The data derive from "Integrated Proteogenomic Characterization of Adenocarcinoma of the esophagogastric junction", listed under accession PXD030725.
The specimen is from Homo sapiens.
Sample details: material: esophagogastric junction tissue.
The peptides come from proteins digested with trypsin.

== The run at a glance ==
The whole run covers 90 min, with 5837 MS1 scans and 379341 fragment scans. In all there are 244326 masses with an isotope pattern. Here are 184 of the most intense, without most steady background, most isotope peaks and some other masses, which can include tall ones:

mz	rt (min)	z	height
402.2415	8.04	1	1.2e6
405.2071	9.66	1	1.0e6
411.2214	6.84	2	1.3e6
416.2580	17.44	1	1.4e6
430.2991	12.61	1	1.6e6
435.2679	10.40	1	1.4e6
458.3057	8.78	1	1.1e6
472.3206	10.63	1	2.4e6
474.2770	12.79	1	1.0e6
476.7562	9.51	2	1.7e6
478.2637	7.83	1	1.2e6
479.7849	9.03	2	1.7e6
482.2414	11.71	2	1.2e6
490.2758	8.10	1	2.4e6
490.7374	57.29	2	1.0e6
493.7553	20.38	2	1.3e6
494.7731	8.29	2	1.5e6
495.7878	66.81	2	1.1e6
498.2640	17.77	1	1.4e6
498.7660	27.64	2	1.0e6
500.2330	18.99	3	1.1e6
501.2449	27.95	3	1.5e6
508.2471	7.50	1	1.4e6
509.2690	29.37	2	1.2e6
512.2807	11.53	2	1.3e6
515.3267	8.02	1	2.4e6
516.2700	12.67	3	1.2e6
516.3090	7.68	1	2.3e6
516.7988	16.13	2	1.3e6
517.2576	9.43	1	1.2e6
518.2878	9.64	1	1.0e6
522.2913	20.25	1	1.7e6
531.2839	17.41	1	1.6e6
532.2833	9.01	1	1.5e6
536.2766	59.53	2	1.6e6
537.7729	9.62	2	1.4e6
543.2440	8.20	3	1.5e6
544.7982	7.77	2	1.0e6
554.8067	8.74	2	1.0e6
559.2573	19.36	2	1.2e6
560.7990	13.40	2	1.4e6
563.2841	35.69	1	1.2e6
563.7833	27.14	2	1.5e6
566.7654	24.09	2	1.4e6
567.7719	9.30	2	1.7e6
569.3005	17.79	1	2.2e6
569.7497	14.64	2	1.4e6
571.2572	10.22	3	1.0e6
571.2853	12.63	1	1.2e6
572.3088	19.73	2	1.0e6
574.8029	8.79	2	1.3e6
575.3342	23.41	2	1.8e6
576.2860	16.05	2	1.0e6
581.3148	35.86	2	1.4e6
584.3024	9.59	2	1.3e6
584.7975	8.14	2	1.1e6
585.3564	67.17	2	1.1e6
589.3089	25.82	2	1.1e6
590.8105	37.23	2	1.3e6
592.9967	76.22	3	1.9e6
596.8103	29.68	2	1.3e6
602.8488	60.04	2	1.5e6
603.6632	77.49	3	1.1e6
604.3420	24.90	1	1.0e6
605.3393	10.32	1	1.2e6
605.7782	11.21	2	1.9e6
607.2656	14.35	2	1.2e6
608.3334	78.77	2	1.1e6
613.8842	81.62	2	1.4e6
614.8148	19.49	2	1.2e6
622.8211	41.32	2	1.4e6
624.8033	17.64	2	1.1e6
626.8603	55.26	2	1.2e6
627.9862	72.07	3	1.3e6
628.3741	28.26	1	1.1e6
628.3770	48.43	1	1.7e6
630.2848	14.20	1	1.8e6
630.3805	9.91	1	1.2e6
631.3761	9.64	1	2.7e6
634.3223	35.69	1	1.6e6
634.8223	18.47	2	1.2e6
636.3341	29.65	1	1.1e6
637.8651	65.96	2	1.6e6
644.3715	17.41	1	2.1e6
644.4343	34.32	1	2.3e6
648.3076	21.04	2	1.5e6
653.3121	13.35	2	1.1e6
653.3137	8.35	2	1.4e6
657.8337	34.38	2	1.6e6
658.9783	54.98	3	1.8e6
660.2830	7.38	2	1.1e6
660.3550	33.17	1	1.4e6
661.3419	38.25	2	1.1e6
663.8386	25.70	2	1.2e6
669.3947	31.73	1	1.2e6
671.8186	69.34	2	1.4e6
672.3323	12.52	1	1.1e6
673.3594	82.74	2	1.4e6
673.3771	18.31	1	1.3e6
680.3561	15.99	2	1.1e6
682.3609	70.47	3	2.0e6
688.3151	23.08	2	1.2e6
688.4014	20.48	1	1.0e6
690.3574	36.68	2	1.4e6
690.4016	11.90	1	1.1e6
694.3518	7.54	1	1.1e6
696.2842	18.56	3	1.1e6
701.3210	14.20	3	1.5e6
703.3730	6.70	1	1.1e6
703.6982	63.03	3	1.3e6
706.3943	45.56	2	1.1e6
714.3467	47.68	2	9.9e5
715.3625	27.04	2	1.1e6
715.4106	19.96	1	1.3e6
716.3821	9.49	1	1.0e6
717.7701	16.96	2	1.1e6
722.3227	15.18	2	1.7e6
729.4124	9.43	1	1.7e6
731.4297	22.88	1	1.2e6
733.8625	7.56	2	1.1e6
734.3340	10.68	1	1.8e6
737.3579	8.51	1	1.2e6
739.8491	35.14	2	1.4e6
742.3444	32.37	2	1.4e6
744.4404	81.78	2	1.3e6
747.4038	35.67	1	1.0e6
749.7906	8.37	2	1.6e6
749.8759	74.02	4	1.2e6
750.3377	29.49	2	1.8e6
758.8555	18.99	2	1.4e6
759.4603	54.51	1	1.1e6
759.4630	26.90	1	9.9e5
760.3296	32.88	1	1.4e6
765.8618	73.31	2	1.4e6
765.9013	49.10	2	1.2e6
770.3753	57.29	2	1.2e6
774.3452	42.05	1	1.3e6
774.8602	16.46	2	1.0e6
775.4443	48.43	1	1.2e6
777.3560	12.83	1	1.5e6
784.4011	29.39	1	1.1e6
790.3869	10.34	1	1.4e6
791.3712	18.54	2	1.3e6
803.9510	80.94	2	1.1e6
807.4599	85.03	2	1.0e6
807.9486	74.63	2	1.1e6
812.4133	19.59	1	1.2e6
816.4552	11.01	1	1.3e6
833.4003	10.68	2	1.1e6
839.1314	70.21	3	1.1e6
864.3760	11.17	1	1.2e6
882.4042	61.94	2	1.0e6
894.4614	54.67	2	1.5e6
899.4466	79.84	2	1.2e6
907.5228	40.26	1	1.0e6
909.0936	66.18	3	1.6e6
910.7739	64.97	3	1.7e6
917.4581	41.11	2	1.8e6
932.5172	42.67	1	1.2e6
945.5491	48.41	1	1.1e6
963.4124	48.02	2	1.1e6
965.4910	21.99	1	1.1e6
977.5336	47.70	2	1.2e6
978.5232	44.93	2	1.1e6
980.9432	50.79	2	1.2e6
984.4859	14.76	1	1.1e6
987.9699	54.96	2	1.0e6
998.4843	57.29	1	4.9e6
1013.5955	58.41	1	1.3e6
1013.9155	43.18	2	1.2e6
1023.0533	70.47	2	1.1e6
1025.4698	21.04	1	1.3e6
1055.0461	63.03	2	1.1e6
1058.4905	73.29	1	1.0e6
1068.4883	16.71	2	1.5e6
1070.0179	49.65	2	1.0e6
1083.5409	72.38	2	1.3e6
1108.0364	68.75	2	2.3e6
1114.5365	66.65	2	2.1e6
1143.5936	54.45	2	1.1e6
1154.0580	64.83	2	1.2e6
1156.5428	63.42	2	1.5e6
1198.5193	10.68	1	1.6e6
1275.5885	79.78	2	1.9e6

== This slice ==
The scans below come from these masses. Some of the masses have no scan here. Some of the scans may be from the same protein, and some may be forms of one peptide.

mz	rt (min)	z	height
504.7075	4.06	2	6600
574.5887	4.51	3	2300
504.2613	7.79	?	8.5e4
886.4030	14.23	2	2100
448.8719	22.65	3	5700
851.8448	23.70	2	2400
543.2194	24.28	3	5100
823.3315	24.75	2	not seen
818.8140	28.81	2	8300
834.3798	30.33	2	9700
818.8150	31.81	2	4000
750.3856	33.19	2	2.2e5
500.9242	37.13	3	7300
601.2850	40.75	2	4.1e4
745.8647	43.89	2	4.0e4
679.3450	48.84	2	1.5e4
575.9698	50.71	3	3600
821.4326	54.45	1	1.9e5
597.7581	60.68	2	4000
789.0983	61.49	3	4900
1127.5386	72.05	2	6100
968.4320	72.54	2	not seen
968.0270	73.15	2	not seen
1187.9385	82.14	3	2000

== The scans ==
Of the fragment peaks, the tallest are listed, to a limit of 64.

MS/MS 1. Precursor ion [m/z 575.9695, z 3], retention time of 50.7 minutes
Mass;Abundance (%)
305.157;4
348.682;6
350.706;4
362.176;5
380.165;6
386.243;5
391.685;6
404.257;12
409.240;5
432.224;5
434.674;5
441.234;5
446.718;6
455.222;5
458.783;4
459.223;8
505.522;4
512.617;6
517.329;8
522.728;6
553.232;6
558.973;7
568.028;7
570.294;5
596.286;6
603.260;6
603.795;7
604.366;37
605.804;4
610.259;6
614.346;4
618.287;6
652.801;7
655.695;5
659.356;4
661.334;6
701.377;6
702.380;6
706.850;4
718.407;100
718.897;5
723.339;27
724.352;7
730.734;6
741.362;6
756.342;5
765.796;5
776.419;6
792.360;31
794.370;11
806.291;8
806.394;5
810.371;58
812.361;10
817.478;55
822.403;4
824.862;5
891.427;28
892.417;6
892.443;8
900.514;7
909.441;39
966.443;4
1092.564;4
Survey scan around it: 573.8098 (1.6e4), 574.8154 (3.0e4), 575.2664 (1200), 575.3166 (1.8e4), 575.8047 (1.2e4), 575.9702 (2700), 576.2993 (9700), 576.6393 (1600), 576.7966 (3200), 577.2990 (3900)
Top candidate: SSPHGSLGSVVNSLSGLK - 0.99
Fragment ions: 350.71 [y7-H2O++]; 362.18 [b8++]; 386.24 [y4-H2O]; 404.26 [y4]; 409.24 [y8++]; 455.22 [b10++]; 458.78 [y9++]; 517.33 [y5]; 553.23 [b6]; 570.29 [prec-NH3+++]; 596.29 [b13-H2O++]; 604.37 [y6]; 701.38 [y7-NH3]; 718.41 [y7]; 718.90 [y15-H2O++]; 723.34 [b8]; 776.42 [y16++]; 792.36 [b9-H2O]; 810.37 [b9]; 817.48 [y8]; 891.43 [b10-H2O]; 909.44 [b10]

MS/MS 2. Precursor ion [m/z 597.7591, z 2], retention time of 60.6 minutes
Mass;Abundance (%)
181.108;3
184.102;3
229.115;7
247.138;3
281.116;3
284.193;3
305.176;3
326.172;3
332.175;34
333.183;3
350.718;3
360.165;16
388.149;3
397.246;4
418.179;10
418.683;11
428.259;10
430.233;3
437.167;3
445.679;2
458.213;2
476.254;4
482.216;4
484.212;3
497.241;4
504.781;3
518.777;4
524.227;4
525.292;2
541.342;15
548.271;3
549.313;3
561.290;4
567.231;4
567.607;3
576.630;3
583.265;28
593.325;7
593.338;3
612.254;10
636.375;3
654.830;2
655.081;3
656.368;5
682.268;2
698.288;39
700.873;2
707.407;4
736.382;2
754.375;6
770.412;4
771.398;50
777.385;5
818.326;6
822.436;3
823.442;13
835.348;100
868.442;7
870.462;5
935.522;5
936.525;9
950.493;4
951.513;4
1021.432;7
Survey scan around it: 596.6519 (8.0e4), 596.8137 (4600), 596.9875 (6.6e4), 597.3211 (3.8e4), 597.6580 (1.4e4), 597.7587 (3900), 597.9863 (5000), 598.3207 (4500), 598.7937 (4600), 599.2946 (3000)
Top candidate: [+26.0157]-FWHDTC[+57.0215]FR - 0.70
Fragment ions: 332.18 [a2]; 360.17 [b2]; 418.18 [y6++]; 418.68 [y6++ isotope]; 437.17 [b6++]; 482.22 [y3]; 583.27 [y4]; 612.25 [b4]; 698.29 [y5]; 818.33 [y6-NH3]; 835.35 [y6]; 1021.43 [y7]

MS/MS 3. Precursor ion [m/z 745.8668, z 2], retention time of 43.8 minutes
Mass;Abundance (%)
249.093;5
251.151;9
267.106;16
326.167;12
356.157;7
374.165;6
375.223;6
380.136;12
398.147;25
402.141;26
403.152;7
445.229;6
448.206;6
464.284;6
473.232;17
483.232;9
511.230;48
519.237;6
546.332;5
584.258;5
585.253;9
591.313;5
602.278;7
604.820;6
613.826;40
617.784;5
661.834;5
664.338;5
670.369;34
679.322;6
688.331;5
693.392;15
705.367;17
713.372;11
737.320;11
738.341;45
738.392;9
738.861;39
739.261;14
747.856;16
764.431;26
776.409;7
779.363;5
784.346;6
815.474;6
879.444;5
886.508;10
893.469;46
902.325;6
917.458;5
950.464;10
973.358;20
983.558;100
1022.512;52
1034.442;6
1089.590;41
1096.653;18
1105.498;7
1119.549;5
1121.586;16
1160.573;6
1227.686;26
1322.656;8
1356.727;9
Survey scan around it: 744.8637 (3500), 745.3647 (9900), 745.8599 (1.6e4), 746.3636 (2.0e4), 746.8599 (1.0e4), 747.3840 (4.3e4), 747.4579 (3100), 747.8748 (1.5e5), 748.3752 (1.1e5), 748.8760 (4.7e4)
Top candidate: C[+47.9847]LHPLANETFVAK - 0.40
Fragment ions: 402.14 [b3]; 464.28 [y4]; 604.82 [y11-H2O++]; 613.83 [y11++]; 670.37 [y12++]; 879.44 [y8]; 1089.59 [y10]

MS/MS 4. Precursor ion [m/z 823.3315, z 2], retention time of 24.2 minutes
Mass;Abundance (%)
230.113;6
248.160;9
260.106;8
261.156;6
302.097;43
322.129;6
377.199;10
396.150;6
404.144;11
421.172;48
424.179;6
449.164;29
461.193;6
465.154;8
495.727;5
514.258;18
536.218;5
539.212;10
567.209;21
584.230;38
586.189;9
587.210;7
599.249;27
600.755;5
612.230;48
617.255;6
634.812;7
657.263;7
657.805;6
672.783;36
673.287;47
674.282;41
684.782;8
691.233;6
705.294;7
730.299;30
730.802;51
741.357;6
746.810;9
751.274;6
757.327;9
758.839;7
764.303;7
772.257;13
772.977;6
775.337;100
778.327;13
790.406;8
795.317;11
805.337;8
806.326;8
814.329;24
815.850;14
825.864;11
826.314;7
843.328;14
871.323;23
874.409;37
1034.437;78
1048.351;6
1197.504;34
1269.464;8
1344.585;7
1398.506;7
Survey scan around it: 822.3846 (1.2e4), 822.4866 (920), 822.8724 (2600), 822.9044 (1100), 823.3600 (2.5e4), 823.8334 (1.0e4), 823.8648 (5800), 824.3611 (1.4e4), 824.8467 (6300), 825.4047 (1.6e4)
Top candidate: GEDFYC[+57.0215]VTC[+57.0215]HETK - 0.99
Fragment ions: 248.16 [y2]; 260.11 [internal-C[+57.0215]V]; 302.10 [b3]; 377.20 [y3]; 421.17 [a4]; 449.16 [b4]; 514.26 [y4]; 584.23 [a5]; 599.25 [y9++]; 612.23 [b5]; 657.26 [y5-NH3]; 672.78 [y10++]; 673.29 [y10++ isotope]; 674.28 [y5]; 730.30 [y11++]; 730.80 [y11++ isotope]; 757.33 [y6-H2O]; 772.26 [b6]; 775.34 [y6]; 814.33 [prec-H2O++]; 843.33 [a7]; 871.32 [b7]; 874.41 [y7]; 1034.44 [y8]; 1197.50 [y9]; 1269.46 [b10]; 1344.59 [y10]; 1398.51 [b11]

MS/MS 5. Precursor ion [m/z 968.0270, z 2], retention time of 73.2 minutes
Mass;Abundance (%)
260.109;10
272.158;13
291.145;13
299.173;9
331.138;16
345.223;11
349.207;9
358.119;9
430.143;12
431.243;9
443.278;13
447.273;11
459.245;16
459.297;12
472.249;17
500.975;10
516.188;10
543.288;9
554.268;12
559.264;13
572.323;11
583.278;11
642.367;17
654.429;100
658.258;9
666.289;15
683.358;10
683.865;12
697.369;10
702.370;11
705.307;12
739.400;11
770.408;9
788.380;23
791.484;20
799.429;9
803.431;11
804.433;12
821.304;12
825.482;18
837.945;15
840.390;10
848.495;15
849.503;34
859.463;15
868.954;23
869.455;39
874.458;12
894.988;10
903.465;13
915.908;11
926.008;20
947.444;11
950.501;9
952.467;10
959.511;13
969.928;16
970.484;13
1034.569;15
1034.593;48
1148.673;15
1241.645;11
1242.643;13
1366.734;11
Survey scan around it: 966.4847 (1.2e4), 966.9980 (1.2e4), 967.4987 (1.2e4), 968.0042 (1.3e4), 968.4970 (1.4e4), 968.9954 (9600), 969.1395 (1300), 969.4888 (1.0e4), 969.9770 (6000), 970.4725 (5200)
Top candidate: VVMQLC[+57.0215]GLWGHPVLAVR - 0.99
Fragment ions: 345.22 [y3]; 447.27 [internal-HPVL]; 654.43 [y6]; 739.40 [y13++]; 788.38 [b7]; 791.48 [y7]; 803.43 [y14++]; 848.50 [y8]; 868.95 [y15++]; 869.46 [y15++ isotope]; 959.51 [prec-NH3++]; 1034.59 [y9]

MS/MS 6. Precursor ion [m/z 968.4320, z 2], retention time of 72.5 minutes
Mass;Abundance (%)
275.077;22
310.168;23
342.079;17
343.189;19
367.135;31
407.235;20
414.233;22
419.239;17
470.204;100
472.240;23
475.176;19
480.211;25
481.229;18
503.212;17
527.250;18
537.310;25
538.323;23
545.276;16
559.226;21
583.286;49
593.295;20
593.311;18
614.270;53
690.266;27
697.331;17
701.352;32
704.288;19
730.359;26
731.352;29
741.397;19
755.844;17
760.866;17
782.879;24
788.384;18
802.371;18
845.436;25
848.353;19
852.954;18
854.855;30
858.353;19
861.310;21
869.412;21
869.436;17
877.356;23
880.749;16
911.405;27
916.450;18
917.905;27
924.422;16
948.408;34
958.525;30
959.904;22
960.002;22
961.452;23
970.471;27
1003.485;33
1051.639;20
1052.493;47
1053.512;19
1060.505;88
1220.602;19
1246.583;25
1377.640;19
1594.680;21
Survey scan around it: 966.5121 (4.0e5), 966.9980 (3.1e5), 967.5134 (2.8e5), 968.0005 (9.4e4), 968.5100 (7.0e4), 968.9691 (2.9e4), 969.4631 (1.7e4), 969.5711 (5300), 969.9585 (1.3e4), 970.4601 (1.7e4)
Top candidate: NLNC[+57.0215]GMWGSSVFLC[+57.0215]YK - 0.99
Fragment ions: 470.20 [y3]; 559.23 [b5]; 583.29 [y4]; 690.27 [b6]; 730.36 [y5]; 854.86 [y14++]; 911.41 [y15++]; 916.45 [y7]; 959.90 [prec-NH3++]; 1003.49 [y8]; 1060.51 [y9]; 1246.58 [y10]; 1377.64 [y11]; 1594.68 [y13]

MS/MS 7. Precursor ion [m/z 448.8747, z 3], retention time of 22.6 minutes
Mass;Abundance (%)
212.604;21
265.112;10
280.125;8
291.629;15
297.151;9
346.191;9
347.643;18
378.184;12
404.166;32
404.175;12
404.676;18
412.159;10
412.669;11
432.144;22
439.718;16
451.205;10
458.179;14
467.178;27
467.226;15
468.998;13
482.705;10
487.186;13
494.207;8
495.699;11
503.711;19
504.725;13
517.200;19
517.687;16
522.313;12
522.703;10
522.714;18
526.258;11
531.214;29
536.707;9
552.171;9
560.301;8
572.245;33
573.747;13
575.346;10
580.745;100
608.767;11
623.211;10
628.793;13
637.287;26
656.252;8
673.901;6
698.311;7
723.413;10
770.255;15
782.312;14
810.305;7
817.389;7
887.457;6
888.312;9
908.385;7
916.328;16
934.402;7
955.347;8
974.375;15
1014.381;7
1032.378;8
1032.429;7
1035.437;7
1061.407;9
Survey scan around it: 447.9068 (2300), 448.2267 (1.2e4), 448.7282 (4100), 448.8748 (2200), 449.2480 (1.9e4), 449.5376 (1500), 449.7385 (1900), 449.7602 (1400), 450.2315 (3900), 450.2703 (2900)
Top candidate: AIVAGDQNVEYK with a calcium ion in place of two protons (+37.947 Da); the site is not settled - 0.90
Fragment ions: 458.18 [y7-H2O++]; 467.18 [y7++]; 487.19 [y8-NH3++]; 495.70 [y8++]; 522.70 [y9-NH3++]; 531.21 [y9++]; 572.25 [y10-NH3++]; 580.75 [y10++]; 637.29 [y11++]; 916.33 [y7-NH3]; 1035.44 [b10]; 1061.41 [y9]

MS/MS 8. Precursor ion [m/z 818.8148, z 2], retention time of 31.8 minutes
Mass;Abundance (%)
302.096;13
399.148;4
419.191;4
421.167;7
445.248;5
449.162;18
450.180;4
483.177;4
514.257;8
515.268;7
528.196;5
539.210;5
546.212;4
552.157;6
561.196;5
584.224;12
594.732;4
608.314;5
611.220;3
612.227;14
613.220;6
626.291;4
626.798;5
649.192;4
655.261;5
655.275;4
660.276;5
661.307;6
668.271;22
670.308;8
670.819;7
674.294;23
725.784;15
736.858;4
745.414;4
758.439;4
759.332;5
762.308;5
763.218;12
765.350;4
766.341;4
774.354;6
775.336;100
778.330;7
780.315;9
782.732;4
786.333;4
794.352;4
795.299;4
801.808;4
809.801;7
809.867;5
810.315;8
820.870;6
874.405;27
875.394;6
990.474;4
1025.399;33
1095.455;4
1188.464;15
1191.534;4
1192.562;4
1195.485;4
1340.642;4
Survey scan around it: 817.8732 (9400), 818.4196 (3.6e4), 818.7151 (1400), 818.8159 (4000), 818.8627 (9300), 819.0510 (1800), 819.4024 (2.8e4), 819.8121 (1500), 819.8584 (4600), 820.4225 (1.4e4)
Compared with scan 4, the neutral mass is about 9.03 Da lighter. The peaks in common include that scan's b3, b4, b5, y4, y5, y6 and y7. Shifted by that mass, divided by the ion's charge: scan 4's b6 to 763.22, y8 to 1025.40, y9 to 1188.46, y9++ to 594.73, y10++ to 668.27.
Top candidate: GEDFYC[+47.9847]VTC[+57.0215]HETK - 0.90
Fragment ions: 302.10 [b3]; 421.17 [a4]; 449.16 [b4]; 514.26 [y4]; 561.20 [internal-FYC[+47.9847]V]; 594.73 [y9++]; 612.23 [b5]; 668.27 [y10++]; 674.29 [y5]; 725.78 [y11++]; 763.22 [b6]; 775.34 [y6]; 809.80 [prec-H2O++]; 874.41 [y7]; 1025.40 [y8]; 1188.46 [y9]

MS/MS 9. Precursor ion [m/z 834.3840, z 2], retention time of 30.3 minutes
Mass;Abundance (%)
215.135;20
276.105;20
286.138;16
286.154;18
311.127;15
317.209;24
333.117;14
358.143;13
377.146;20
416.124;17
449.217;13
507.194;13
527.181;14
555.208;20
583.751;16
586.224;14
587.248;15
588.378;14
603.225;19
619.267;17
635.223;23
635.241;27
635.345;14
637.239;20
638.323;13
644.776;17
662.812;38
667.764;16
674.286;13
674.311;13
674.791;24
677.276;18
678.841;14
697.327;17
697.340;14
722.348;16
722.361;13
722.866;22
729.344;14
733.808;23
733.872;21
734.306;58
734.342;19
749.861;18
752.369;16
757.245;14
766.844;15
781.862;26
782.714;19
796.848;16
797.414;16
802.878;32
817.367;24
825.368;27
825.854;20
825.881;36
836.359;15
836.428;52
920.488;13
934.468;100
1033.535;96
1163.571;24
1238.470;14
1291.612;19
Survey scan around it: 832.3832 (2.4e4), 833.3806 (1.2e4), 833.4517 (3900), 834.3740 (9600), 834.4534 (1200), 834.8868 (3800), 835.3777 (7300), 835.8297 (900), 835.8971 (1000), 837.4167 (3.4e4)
Top candidate: M[+15.9949]QTEEVC[+57.0215]DASAIVAK - 0.90
Fragment ions: 276.11 [b2]; 377.15 [b3]; 588.38 [y6]; 635.24 [b5]; 734.31 [b6]; 825.37 [prec-H2O++]; 825.88 [prec-NH3++]; 934.47 [y9]; 1033.54 [y10]; 1238.47 [b11]; 1291.61 [y12]

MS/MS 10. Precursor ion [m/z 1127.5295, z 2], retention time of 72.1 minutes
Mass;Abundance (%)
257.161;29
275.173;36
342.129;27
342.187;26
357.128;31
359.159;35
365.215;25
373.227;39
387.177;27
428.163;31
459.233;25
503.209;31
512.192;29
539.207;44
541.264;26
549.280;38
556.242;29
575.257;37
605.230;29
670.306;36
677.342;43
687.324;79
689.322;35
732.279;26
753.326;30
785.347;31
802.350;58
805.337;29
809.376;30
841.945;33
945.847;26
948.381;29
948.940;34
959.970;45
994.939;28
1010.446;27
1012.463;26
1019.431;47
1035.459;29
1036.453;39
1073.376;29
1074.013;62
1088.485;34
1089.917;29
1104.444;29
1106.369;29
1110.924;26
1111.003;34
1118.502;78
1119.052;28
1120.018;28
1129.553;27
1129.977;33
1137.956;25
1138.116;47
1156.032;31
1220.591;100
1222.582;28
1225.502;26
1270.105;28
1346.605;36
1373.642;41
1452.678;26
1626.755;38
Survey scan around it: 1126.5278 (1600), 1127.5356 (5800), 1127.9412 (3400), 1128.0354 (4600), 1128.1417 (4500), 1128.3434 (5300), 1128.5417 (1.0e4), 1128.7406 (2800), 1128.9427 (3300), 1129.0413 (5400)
Top candidate: TQEGSAIDMTPIEADFSWQK - 0.90
Fragment ions: 257.16 [y2-H2O]; 275.17 [y2]; 342.13 [b3-NH3]; 359.16 [b3]; 503.21 [b5]; 556.24 [b6-H2O]; 670.31 [b7-NH3]; 677.34 [y5-H2O]; 687.32 [b7]; 785.35 [b8-NH3]; 802.35 [b8]; 1010.45 [y8]; 1118.50 [prec-H2O++]; 1220.59 [y10]; 1373.64 [b13]; 1452.68 [y12]

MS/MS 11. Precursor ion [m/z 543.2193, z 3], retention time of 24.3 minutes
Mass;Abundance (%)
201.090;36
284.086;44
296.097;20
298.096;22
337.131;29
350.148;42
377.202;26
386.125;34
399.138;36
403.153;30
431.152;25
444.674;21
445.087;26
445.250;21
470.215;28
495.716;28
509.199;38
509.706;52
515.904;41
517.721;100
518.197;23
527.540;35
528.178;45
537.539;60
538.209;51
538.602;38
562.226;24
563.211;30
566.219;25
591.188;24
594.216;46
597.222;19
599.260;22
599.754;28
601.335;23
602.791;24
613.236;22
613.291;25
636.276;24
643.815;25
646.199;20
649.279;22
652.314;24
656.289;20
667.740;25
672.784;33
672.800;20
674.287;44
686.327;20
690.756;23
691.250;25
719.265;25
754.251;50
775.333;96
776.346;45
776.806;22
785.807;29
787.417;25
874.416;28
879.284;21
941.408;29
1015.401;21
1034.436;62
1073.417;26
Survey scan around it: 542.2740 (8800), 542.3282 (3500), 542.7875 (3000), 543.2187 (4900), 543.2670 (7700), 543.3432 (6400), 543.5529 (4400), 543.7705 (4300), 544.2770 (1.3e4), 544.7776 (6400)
Against scan 4, this peptide measures about 18.01 Da lighter. Shared peaks include that scan's y3, y5, y6, y7, y8, y9++ and y10++. Shifted by that mass: scan 4's b3 to 284.09, b4 to 431.15, b5 to 594.22, b6 to 754.25.
Top candidate: GED[-18.0106]FYC[+57.0215]VTC[+57.0215]HETK - 0.60; GE[-18.0106]DFYC[+57.0215]VTC[+57.0215]HETK - 0.30
Too few site-determining ions to place the modification firmly.
Fragment ions, assuming the first: 284.09 [b3]; 377.20 [y3]; 431.15 [b4]; 509.20 [y8-NH3++]; 517.72 [y8++]; 537.54 [prec-NH3+++]; 566.22 [a5]; 594.22 [b5]; 599.26 [y9++]; 656.29 [y5-H2O]; 672.78 [y10++]; 674.29 [y5]; 690.76 [b11++]; 754.25 [b6]; 775.33 [y6]; 776.81 [y12-H2O++]; 785.81 [y12++]; 874.42 [y7]; 1034.44 [y8]

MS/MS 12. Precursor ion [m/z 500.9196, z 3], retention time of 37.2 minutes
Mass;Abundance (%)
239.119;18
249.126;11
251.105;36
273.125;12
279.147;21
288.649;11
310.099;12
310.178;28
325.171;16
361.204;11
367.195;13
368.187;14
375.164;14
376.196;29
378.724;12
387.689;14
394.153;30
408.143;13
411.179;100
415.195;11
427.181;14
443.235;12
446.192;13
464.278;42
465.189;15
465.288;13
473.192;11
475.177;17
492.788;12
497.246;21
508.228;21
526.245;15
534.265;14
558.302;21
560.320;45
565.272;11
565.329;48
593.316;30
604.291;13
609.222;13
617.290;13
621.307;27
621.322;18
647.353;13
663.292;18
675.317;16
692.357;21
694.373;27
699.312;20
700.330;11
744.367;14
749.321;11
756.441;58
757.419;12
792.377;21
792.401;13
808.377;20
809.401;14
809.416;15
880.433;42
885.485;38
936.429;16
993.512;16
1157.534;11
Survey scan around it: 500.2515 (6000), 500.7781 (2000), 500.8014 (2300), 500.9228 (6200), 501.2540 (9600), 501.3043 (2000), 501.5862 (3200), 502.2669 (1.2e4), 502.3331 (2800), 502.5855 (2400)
Top candidate: C[+57.0215]LHPLAN[+0.9840]ETFVAK - 0.99
Fragment ions: 411.18 [b3]; 464.28 [y4]; 508.23 [b4]; 526.25 [internal-PLAN[+0.9840]E]; 565.33 [y5]; 593.32 [a5]; 621.32 [b5]; 692.36 [b6]; 694.37 [y6]; 792.38 [y7-NH3]; 809.40 [y7]; 880.43 [y8]; 936.43 [b8]; 993.51 [y9]

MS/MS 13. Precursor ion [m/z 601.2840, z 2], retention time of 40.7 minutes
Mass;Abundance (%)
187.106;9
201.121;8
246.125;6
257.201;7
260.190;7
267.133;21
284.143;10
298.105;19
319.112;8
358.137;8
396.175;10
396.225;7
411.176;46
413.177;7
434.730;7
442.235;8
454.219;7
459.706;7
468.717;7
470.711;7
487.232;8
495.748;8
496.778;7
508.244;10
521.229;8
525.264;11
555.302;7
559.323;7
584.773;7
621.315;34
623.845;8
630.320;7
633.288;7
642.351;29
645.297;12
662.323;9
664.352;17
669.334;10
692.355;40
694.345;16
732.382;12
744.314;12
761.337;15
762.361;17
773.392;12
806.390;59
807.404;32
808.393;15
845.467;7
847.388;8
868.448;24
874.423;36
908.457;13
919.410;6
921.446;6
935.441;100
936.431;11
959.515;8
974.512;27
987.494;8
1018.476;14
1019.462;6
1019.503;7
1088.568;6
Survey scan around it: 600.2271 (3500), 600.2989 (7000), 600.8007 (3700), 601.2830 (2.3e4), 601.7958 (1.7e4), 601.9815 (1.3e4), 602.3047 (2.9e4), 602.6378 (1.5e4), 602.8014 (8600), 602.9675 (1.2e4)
Relative to scan 12, this peptide measures about 299.18 Da lighter. The peaks in common include scan 12's b3, b5 and b6.
Top candidate: C[+57.0215]LHPLANETF - 0.99
Fragment ions: 246.13 [a2]; 267.13 [y2]; 396.18 [y3]; 396.23 [internal-PLAN]; 411.18 [b3]; 459.71 [b8-NH3++]; 525.26 [internal-PLANE]; 621.32 [b5]; 692.36 [b6]; 694.35 [y6]; 773.39 [y7-H2O]; 806.39 [b7]; 935.44 [b8]; 1018.48 [b9-H2O]; 1019.46 [b9-NH3]

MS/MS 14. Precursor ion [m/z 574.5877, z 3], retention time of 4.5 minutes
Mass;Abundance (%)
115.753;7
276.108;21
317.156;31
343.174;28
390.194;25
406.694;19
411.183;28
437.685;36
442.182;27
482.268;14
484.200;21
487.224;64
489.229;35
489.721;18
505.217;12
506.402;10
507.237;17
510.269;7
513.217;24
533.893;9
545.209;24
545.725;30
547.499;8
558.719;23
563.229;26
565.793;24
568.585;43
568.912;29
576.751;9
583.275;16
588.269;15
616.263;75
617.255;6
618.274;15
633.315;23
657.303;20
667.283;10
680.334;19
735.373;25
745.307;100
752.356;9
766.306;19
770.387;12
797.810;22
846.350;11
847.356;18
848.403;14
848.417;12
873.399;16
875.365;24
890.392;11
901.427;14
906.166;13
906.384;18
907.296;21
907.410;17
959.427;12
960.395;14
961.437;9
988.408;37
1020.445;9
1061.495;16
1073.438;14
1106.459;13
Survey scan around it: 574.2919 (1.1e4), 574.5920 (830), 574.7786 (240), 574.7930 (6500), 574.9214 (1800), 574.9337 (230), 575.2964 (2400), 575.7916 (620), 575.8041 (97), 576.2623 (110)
Top candidate: no peptide assigned

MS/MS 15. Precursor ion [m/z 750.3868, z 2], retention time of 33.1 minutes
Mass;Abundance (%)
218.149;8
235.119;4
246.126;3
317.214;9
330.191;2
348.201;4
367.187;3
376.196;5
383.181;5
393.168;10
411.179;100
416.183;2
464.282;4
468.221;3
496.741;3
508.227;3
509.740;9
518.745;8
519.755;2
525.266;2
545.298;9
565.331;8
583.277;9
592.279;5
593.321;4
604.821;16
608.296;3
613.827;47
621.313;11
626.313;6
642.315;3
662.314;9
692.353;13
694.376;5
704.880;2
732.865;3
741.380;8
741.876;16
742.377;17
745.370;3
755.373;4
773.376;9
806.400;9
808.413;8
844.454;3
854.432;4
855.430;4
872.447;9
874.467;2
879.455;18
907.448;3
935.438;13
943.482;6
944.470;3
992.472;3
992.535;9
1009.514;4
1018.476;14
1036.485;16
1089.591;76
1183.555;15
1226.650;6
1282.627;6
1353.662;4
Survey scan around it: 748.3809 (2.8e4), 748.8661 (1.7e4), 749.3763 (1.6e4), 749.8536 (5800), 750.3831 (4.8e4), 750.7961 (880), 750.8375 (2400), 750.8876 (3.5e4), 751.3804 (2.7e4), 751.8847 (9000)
Compared with scan 12, the neutral mass is about 0.98 Da lighter. The peaks in common include that scan's b3, b4, b5, b6, y4, y5 and y6. Shifted by that mass: that scan's b8 to 935.44, y7 to 808.41, y8 to 879.46, y9 to 992.54.
Top candidate: C[+57.0215]LHPLANETFVAK - 0.99
Fragment ions: 218.15 [y2]; 235.12 [internal-HP]; 246.13 [a2]; 317.21 [y3]; 348.20 [internal-LHP]; 383.18 [a3]; 393.17 [b3-H2O]; 411.18 [b3]; 464.28 [y4]; 468.22 [b8++]; 508.23 [b4]; 509.74 [b9-H2O++]; 518.75 [b9++]; 525.27 [internal-PLANE]; 545.30 [y10++]; 565.33 [y5]; 583.28 [b10-H2O++]; 592.28 [b10++]; 593.32 [a5]; 604.82 [y11-H2O++]; 613.83 [y11++]; 621.31 [b5]; 626.31 [internal-PLANET]; 692.35 [b6]; 694.38 [y6]; 741.38 [prec-H2O++]; 741.88 [prec-NH3++]; 742.38 [prec-NH3++ isotope]; 806.40 [b7]; 808.41 [y7]; 879.46 [y8]; 907.45 [a8]; 935.44 [b8]; 992.54 [y9]; 1018.48 [b9-H2O]; 1036.49 [b9]; 1089.59 [y10]; 1183.56 [b10]; 1226.65 [y11]; 1282.63 [b11]; 1353.66 [b12]

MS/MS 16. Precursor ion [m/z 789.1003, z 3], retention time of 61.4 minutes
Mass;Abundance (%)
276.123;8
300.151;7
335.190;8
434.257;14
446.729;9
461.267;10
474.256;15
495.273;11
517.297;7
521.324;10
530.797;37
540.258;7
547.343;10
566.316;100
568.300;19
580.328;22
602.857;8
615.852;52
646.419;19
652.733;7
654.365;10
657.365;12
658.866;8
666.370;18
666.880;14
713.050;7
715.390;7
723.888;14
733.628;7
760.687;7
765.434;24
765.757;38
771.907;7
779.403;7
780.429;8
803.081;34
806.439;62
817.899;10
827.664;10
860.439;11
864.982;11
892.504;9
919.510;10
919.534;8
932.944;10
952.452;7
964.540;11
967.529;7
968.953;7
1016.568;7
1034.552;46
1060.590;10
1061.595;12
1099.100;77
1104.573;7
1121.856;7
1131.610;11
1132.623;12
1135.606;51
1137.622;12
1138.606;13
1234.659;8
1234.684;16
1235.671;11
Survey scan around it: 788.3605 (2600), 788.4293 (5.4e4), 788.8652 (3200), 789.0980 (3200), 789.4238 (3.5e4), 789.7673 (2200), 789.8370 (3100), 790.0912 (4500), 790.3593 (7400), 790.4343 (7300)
Top candidate: APPVRPQNSLAVTDIC[+57.0215]VIVTSK - 0.99
Fragment ions: 335.19 [y3]; 434.26 [y4]; 474.26 [b9++]; 521.32 [b5]; 530.80 [b10++]; 547.34 [y5]; 566.32 [b11++]; 568.30 [y10++]; 615.85 [b12++]; 646.42 [y6]; 657.37 [b13-H2O++]; 666.37 [b13++]; 723.89 [b14++]; 771.91 [b15-NH3++]; 780.43 [b15++]; 806.44 [y7]; 860.44 [b16++]; 919.53 [y8]; 1034.55 [y9]; 1060.59 [b10]; 1061.60 [b10 isotope]; 1099.10 [y20++]; 1131.61 [b11]; 1132.62 [b11 isotope]; 1135.61 [y10]; 1138.61 [y21-H2O++]; 1234.66 [y11]; 1235.67 [y11 isotope]

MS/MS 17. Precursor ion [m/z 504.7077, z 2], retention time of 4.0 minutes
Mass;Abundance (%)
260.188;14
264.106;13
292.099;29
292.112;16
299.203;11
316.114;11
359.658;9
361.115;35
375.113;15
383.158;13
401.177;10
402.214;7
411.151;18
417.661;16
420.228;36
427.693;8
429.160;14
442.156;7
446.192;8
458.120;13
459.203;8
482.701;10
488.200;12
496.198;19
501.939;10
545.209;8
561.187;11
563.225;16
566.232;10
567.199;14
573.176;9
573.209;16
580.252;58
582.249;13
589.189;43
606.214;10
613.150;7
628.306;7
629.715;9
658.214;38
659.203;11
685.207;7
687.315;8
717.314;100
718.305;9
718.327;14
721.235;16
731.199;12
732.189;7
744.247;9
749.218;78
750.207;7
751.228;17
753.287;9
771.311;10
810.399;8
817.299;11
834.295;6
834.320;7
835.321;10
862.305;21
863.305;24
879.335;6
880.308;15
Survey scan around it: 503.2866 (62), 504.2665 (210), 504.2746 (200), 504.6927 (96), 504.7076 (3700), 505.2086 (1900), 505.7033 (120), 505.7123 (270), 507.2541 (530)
Top candidate: D[-18.0106]GHHC[+57.0215]C[+57.0215]LK - 0.85
Fragment ions: 264.11 [a3]; 292.10 [b3]; 375.11 [b6++]; 402.21 [y3-H2O]; 411.15 [b4-H2O]; 420.23 [y3]; 427.69 [y6++]; 429.16 [b4]; 496.20 [prec-NH3++]; 563.23 [y4-NH3]; 580.25 [y4]; 589.19 [b5]; 717.31 [y5]; 731.20 [b6-H2O]; 749.22 [b6]; 862.31 [b7]

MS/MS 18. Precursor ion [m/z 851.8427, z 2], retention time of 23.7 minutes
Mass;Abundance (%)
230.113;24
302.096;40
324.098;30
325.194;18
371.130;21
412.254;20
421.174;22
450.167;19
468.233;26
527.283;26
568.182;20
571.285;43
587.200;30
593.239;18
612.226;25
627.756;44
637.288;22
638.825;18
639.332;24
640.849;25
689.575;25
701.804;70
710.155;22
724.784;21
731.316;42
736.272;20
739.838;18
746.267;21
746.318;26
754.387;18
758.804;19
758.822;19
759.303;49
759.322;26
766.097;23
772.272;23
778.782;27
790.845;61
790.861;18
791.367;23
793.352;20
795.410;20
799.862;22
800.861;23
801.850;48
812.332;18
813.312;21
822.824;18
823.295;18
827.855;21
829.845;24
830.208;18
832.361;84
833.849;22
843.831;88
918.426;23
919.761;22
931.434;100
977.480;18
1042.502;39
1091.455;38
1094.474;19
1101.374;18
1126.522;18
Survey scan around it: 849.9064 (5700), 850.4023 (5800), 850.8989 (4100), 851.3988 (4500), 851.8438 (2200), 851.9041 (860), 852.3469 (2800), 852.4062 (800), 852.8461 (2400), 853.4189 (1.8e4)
Relative to scan 4, the neutral mass is about 57.02 Da heavier. The peaks in common include that scan's b3, b5 and b6. Moved by the same mass: scan 4's y4 to 571.29, y5 to 731.32, y6 to 832.36, y7 to 931.43, y8 to 1091.46.
Top candidate: GEDFYC[+57.0215]VTC[+57.0215]H[+57.0215]ETK - 0.65; GEDFYC[+57.0215]VTC[+57.0215]HE[+57.0215]TK - 0.10
Too few site-determining ions to place the modification firmly.
Fragment ions, assuming the first: 302.10 [b3]; 571.29 [y4]; 612.23 [b5]; 627.76 [y9++]; 731.32 [y5]; 758.82 [y11++]; 759.32 [y11++ isotope]; 772.27 [b6]; 778.78 [b12++]; 832.36 [y6]; 931.43 [y7]; 1091.46 [y8]

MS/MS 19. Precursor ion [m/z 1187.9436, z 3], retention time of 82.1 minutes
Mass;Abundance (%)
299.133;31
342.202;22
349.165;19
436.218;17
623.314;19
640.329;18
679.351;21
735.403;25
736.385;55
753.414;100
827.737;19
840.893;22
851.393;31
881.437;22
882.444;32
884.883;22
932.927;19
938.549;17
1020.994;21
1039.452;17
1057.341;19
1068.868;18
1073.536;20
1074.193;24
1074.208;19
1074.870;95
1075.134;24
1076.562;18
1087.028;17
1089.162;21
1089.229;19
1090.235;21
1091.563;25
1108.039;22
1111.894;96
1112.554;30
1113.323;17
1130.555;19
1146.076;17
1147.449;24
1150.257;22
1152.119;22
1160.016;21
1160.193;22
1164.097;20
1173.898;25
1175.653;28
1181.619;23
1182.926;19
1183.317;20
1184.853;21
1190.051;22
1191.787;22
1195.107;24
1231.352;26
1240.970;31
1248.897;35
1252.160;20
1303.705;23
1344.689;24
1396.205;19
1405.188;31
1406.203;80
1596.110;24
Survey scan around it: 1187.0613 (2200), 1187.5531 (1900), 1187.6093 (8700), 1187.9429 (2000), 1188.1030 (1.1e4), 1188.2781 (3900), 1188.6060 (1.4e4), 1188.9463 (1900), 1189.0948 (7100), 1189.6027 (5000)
Top candidate: LDLPSNLPGLILTSEHC[+57.0215]NEGVQLPLSSLSQDSK - 0.60
Fragment ions: 342.20 [b3]; 349.17 [y3]; 623.31 [b6-NH3]; 640.33 [b6]; 735.40 [b7-H2O]; 736.39 [b7-NH3]; 753.41 [b7]; 1074.21 [y30+++]; 1108.04 [y20++]; 1130.56 [b21++]; 1396.21 [y26-H2O++]; 1405.19 [y26++]

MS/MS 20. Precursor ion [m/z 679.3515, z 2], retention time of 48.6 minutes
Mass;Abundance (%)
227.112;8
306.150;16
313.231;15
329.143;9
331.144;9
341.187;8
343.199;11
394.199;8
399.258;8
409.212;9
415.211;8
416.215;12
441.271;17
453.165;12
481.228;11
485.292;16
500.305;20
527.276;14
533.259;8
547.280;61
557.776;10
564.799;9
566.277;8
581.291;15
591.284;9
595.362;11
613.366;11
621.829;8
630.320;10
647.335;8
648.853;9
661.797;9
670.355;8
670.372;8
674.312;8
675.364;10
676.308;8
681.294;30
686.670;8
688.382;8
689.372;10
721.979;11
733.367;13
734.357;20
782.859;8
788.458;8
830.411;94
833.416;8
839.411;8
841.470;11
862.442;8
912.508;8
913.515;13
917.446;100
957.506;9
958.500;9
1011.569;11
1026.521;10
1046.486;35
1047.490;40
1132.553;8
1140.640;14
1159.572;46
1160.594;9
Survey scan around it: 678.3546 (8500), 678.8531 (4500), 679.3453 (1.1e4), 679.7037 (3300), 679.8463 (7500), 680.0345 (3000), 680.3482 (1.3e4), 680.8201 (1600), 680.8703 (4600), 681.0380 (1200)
Top candidate: VVLESPWPSSTR - 0.99
Fragment ions: 441.27 [b4]; 547.28 [y5]; 670.36 [prec-H2O++]; 733.37 [y6]; 830.41 [y7]; 917.45 [y8]; 1046.49 [y9]; 1047.49 [y9 isotope]; 1159.57 [y10]

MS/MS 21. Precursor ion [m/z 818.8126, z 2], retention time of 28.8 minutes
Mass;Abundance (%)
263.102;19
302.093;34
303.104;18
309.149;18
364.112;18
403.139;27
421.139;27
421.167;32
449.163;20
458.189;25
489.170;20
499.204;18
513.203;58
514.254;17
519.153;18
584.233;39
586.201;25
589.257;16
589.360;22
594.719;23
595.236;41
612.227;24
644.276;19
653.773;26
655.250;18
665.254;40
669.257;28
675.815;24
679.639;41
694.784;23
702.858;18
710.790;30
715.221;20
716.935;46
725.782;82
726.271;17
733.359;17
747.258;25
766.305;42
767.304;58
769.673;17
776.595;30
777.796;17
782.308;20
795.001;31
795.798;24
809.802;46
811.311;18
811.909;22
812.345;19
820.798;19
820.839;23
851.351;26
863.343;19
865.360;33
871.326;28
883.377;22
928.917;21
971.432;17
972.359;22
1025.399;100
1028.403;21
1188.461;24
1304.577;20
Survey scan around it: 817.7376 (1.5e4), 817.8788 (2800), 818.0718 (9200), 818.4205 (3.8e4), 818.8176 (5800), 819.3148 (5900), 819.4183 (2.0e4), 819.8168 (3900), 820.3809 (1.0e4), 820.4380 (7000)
The same precursor as scan 8, but 3 min earlier. A modification may sit on another residue here, which would move the fragments between the two sites. Recurring here: scan 8's b3, b4, b5, y4, y8, y9 and y11++.
Top candidate: GEDFYC[+57.0215]VTC[+47.9847]HETK - 0.85
Fragment ions: 302.09 [b3]; 421.17 [a4]; 449.16 [b4]; 513.20 [y8++]; 514.25 [y4]; 584.23 [a5]; 612.23 [b5]; 665.25 [y5]; 725.78 [y11++]; 766.31 [y6]; 809.80 [prec-H2O++]; 865.36 [y7]; 871.33 [b7]; 1025.40 [y8]; 1188.46 [y9]

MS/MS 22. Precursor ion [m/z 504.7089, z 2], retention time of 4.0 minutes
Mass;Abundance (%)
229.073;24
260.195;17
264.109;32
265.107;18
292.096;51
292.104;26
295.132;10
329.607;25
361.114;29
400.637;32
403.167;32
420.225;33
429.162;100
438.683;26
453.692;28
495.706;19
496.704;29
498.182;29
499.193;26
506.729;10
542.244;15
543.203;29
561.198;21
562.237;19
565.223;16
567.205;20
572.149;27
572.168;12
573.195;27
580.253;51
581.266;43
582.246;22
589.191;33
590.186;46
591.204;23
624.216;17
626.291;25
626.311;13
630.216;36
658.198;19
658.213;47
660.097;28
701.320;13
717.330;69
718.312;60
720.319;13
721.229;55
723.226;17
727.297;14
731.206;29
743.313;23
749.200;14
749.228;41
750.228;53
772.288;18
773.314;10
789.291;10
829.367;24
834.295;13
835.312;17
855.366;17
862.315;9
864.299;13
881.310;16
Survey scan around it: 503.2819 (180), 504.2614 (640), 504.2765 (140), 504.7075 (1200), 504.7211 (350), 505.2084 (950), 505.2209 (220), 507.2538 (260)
The same precursor as scan 17 and at about the same time. Recurring here: that scan's b3, b4, b5, b6, b7, y3, y4 and y5.
Top candidate: D[-18.0106]GHHC[+57.0215]C[+57.0215]LK - 0.85
Fragment ions: 260.20 [y2]; 264.11 [a3]; 292.10 [b3]; 420.23 [y3]; 429.16 [b4]; 495.71 [prec-H2O++]; 561.20 [a5]; 580.25 [y4]; 589.19 [b5]; 717.33 [y5]; 721.23 [a6]; 731.21 [b6-H2O]; 749.23 [b6]; 862.32 [b7]

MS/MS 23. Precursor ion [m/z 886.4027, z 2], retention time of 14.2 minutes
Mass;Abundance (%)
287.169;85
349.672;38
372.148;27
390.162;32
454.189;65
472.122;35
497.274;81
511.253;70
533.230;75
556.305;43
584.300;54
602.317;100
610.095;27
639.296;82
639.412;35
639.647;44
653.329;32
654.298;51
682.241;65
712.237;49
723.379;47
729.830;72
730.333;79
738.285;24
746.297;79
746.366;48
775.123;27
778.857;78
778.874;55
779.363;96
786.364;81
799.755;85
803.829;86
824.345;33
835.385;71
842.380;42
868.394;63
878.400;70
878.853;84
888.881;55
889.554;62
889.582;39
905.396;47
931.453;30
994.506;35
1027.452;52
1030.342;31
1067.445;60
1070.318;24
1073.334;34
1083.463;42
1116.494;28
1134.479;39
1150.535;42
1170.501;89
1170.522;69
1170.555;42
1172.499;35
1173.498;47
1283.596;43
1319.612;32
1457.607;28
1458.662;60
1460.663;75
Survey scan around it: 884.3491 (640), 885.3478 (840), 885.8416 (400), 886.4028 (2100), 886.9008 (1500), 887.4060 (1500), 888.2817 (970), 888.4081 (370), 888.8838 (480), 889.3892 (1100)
Top candidate: SQVSSISGGQSDQGYGSK - 0.90
Fragment ions: 287.17 [a3]; 511.25 [y5]; 533.23 [y11-H2O++]; 584.30 [b6-H2O]; 602.32 [b6]; 746.37 [b8]; 778.86 [y16++]; 779.36 [y16++ isotope]; 786.36 [b9-NH3]; 824.35 [y8-NH3]; 931.45 [b10]; 1083.46 [y11]; 1116.49 [b12-NH3]; 1170.50 [y12]; 1283.60 [y13]

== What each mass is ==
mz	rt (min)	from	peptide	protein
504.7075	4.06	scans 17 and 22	D[-18.0106]GHHC[+57.0215]C[+57.0215]LK	FHL1 (or a close relative)
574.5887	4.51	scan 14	not assigned	-
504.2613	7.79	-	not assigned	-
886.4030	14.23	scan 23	SQVSSISGGQSDQGYGSK	DENND4C
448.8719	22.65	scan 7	AIVAGDQNVEYK with a calcium ion in place of two protons (+37.947 Da) (unlocalised)	FHL1 (or a close relative)
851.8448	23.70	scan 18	GEDFYC[+57.0215]VTC[+57.0215]H[+57.0215]ETK (uncertain)	FHL1 (or a close relative), if the peptide is right
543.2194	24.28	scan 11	GED[-18.0106]FYC[+57.0215]VTC[+57.0215]HETK (site uncertain)	FHL1 (or a close relative)
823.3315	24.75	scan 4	GEDFYC[+57.0215]VTC[+57.0215]HETK	FHL1 (or a close relative)
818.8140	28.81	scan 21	GEDFYC[+57.0215]VTC[+47.9847]HETK	FHL1 (or a close relative)
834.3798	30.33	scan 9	M[+15.9949]QTEEVC[+57.0215]DASAIVAK	DENND4C
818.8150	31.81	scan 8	GEDFYC[+47.9847]VTC[+57.0215]HETK	FHL1 (or a close relative)
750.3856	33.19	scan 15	C[+57.0215]LHPLANETFVAK	FHL1 (or a close relative)
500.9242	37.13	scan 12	C[+57.0215]LHPLAN[+0.9840]ETFVAK	FHL1 (or a close relative)
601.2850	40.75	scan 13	C[+57.0215]LHPLANETF	FHL1 (or a close relative)
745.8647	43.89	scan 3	C[+47.9847]LHPLANETFVAK (only a guess)	FHL1 (or a close relative), if the peptide is right
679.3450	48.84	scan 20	VVLESPWPSSTR	DENND4C
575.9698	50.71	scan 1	SSPHGSLGSVVNSLSGLK	DENND4C
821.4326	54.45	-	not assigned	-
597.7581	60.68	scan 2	[+26.0157]-FWHDTC[+57.0215]FR (uncertain)	FHL1 (or a close relative), if the peptide is right
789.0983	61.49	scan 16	APPVRPQNSLAVTDIC[+57.0215]VIVTSK	DENND4C
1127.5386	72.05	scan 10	TQEGSAIDMTPIEADFSWQK	DENND4C
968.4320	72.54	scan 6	NLNC[+57.0215]GMWGSSVFLC[+57.0215]YK	DENND4C
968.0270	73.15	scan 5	VVMQLC[+57.0215]GLWGHPVLAVR	DENND4C
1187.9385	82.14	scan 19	LDLPSNLPGLILTSEHC[+57.0215]NEGVQLPLSSLSQDSK (uncertain)	DENND4C, if the peptide is right

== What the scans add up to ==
- Scans 1, 5, 6, 9, 10, 16, 20 and 23: 8 peptides of DENN domain-containing protein 4C (DENND4C, Q5VZ89). These scans cover residues 146-167, 181-196, 534-553, 825-841, 864-875, 905-922, 949-963 and 1332-1349 of its 1909 residues. Scan 19 may belong here too.
- Scans 4, 7, 8, 11, 12, 13, 15, 17, 21 and 22: 5 peptides of Isoform 5 of Four and a half LIM domains protein 1 (FHL1, Q13642-5). These scans cover residues 39-46, 87-99, 123-134 and 161-173 of its 296 residues. Each could also come from a close relative. Scans 2, 3 and 18 may belong here too.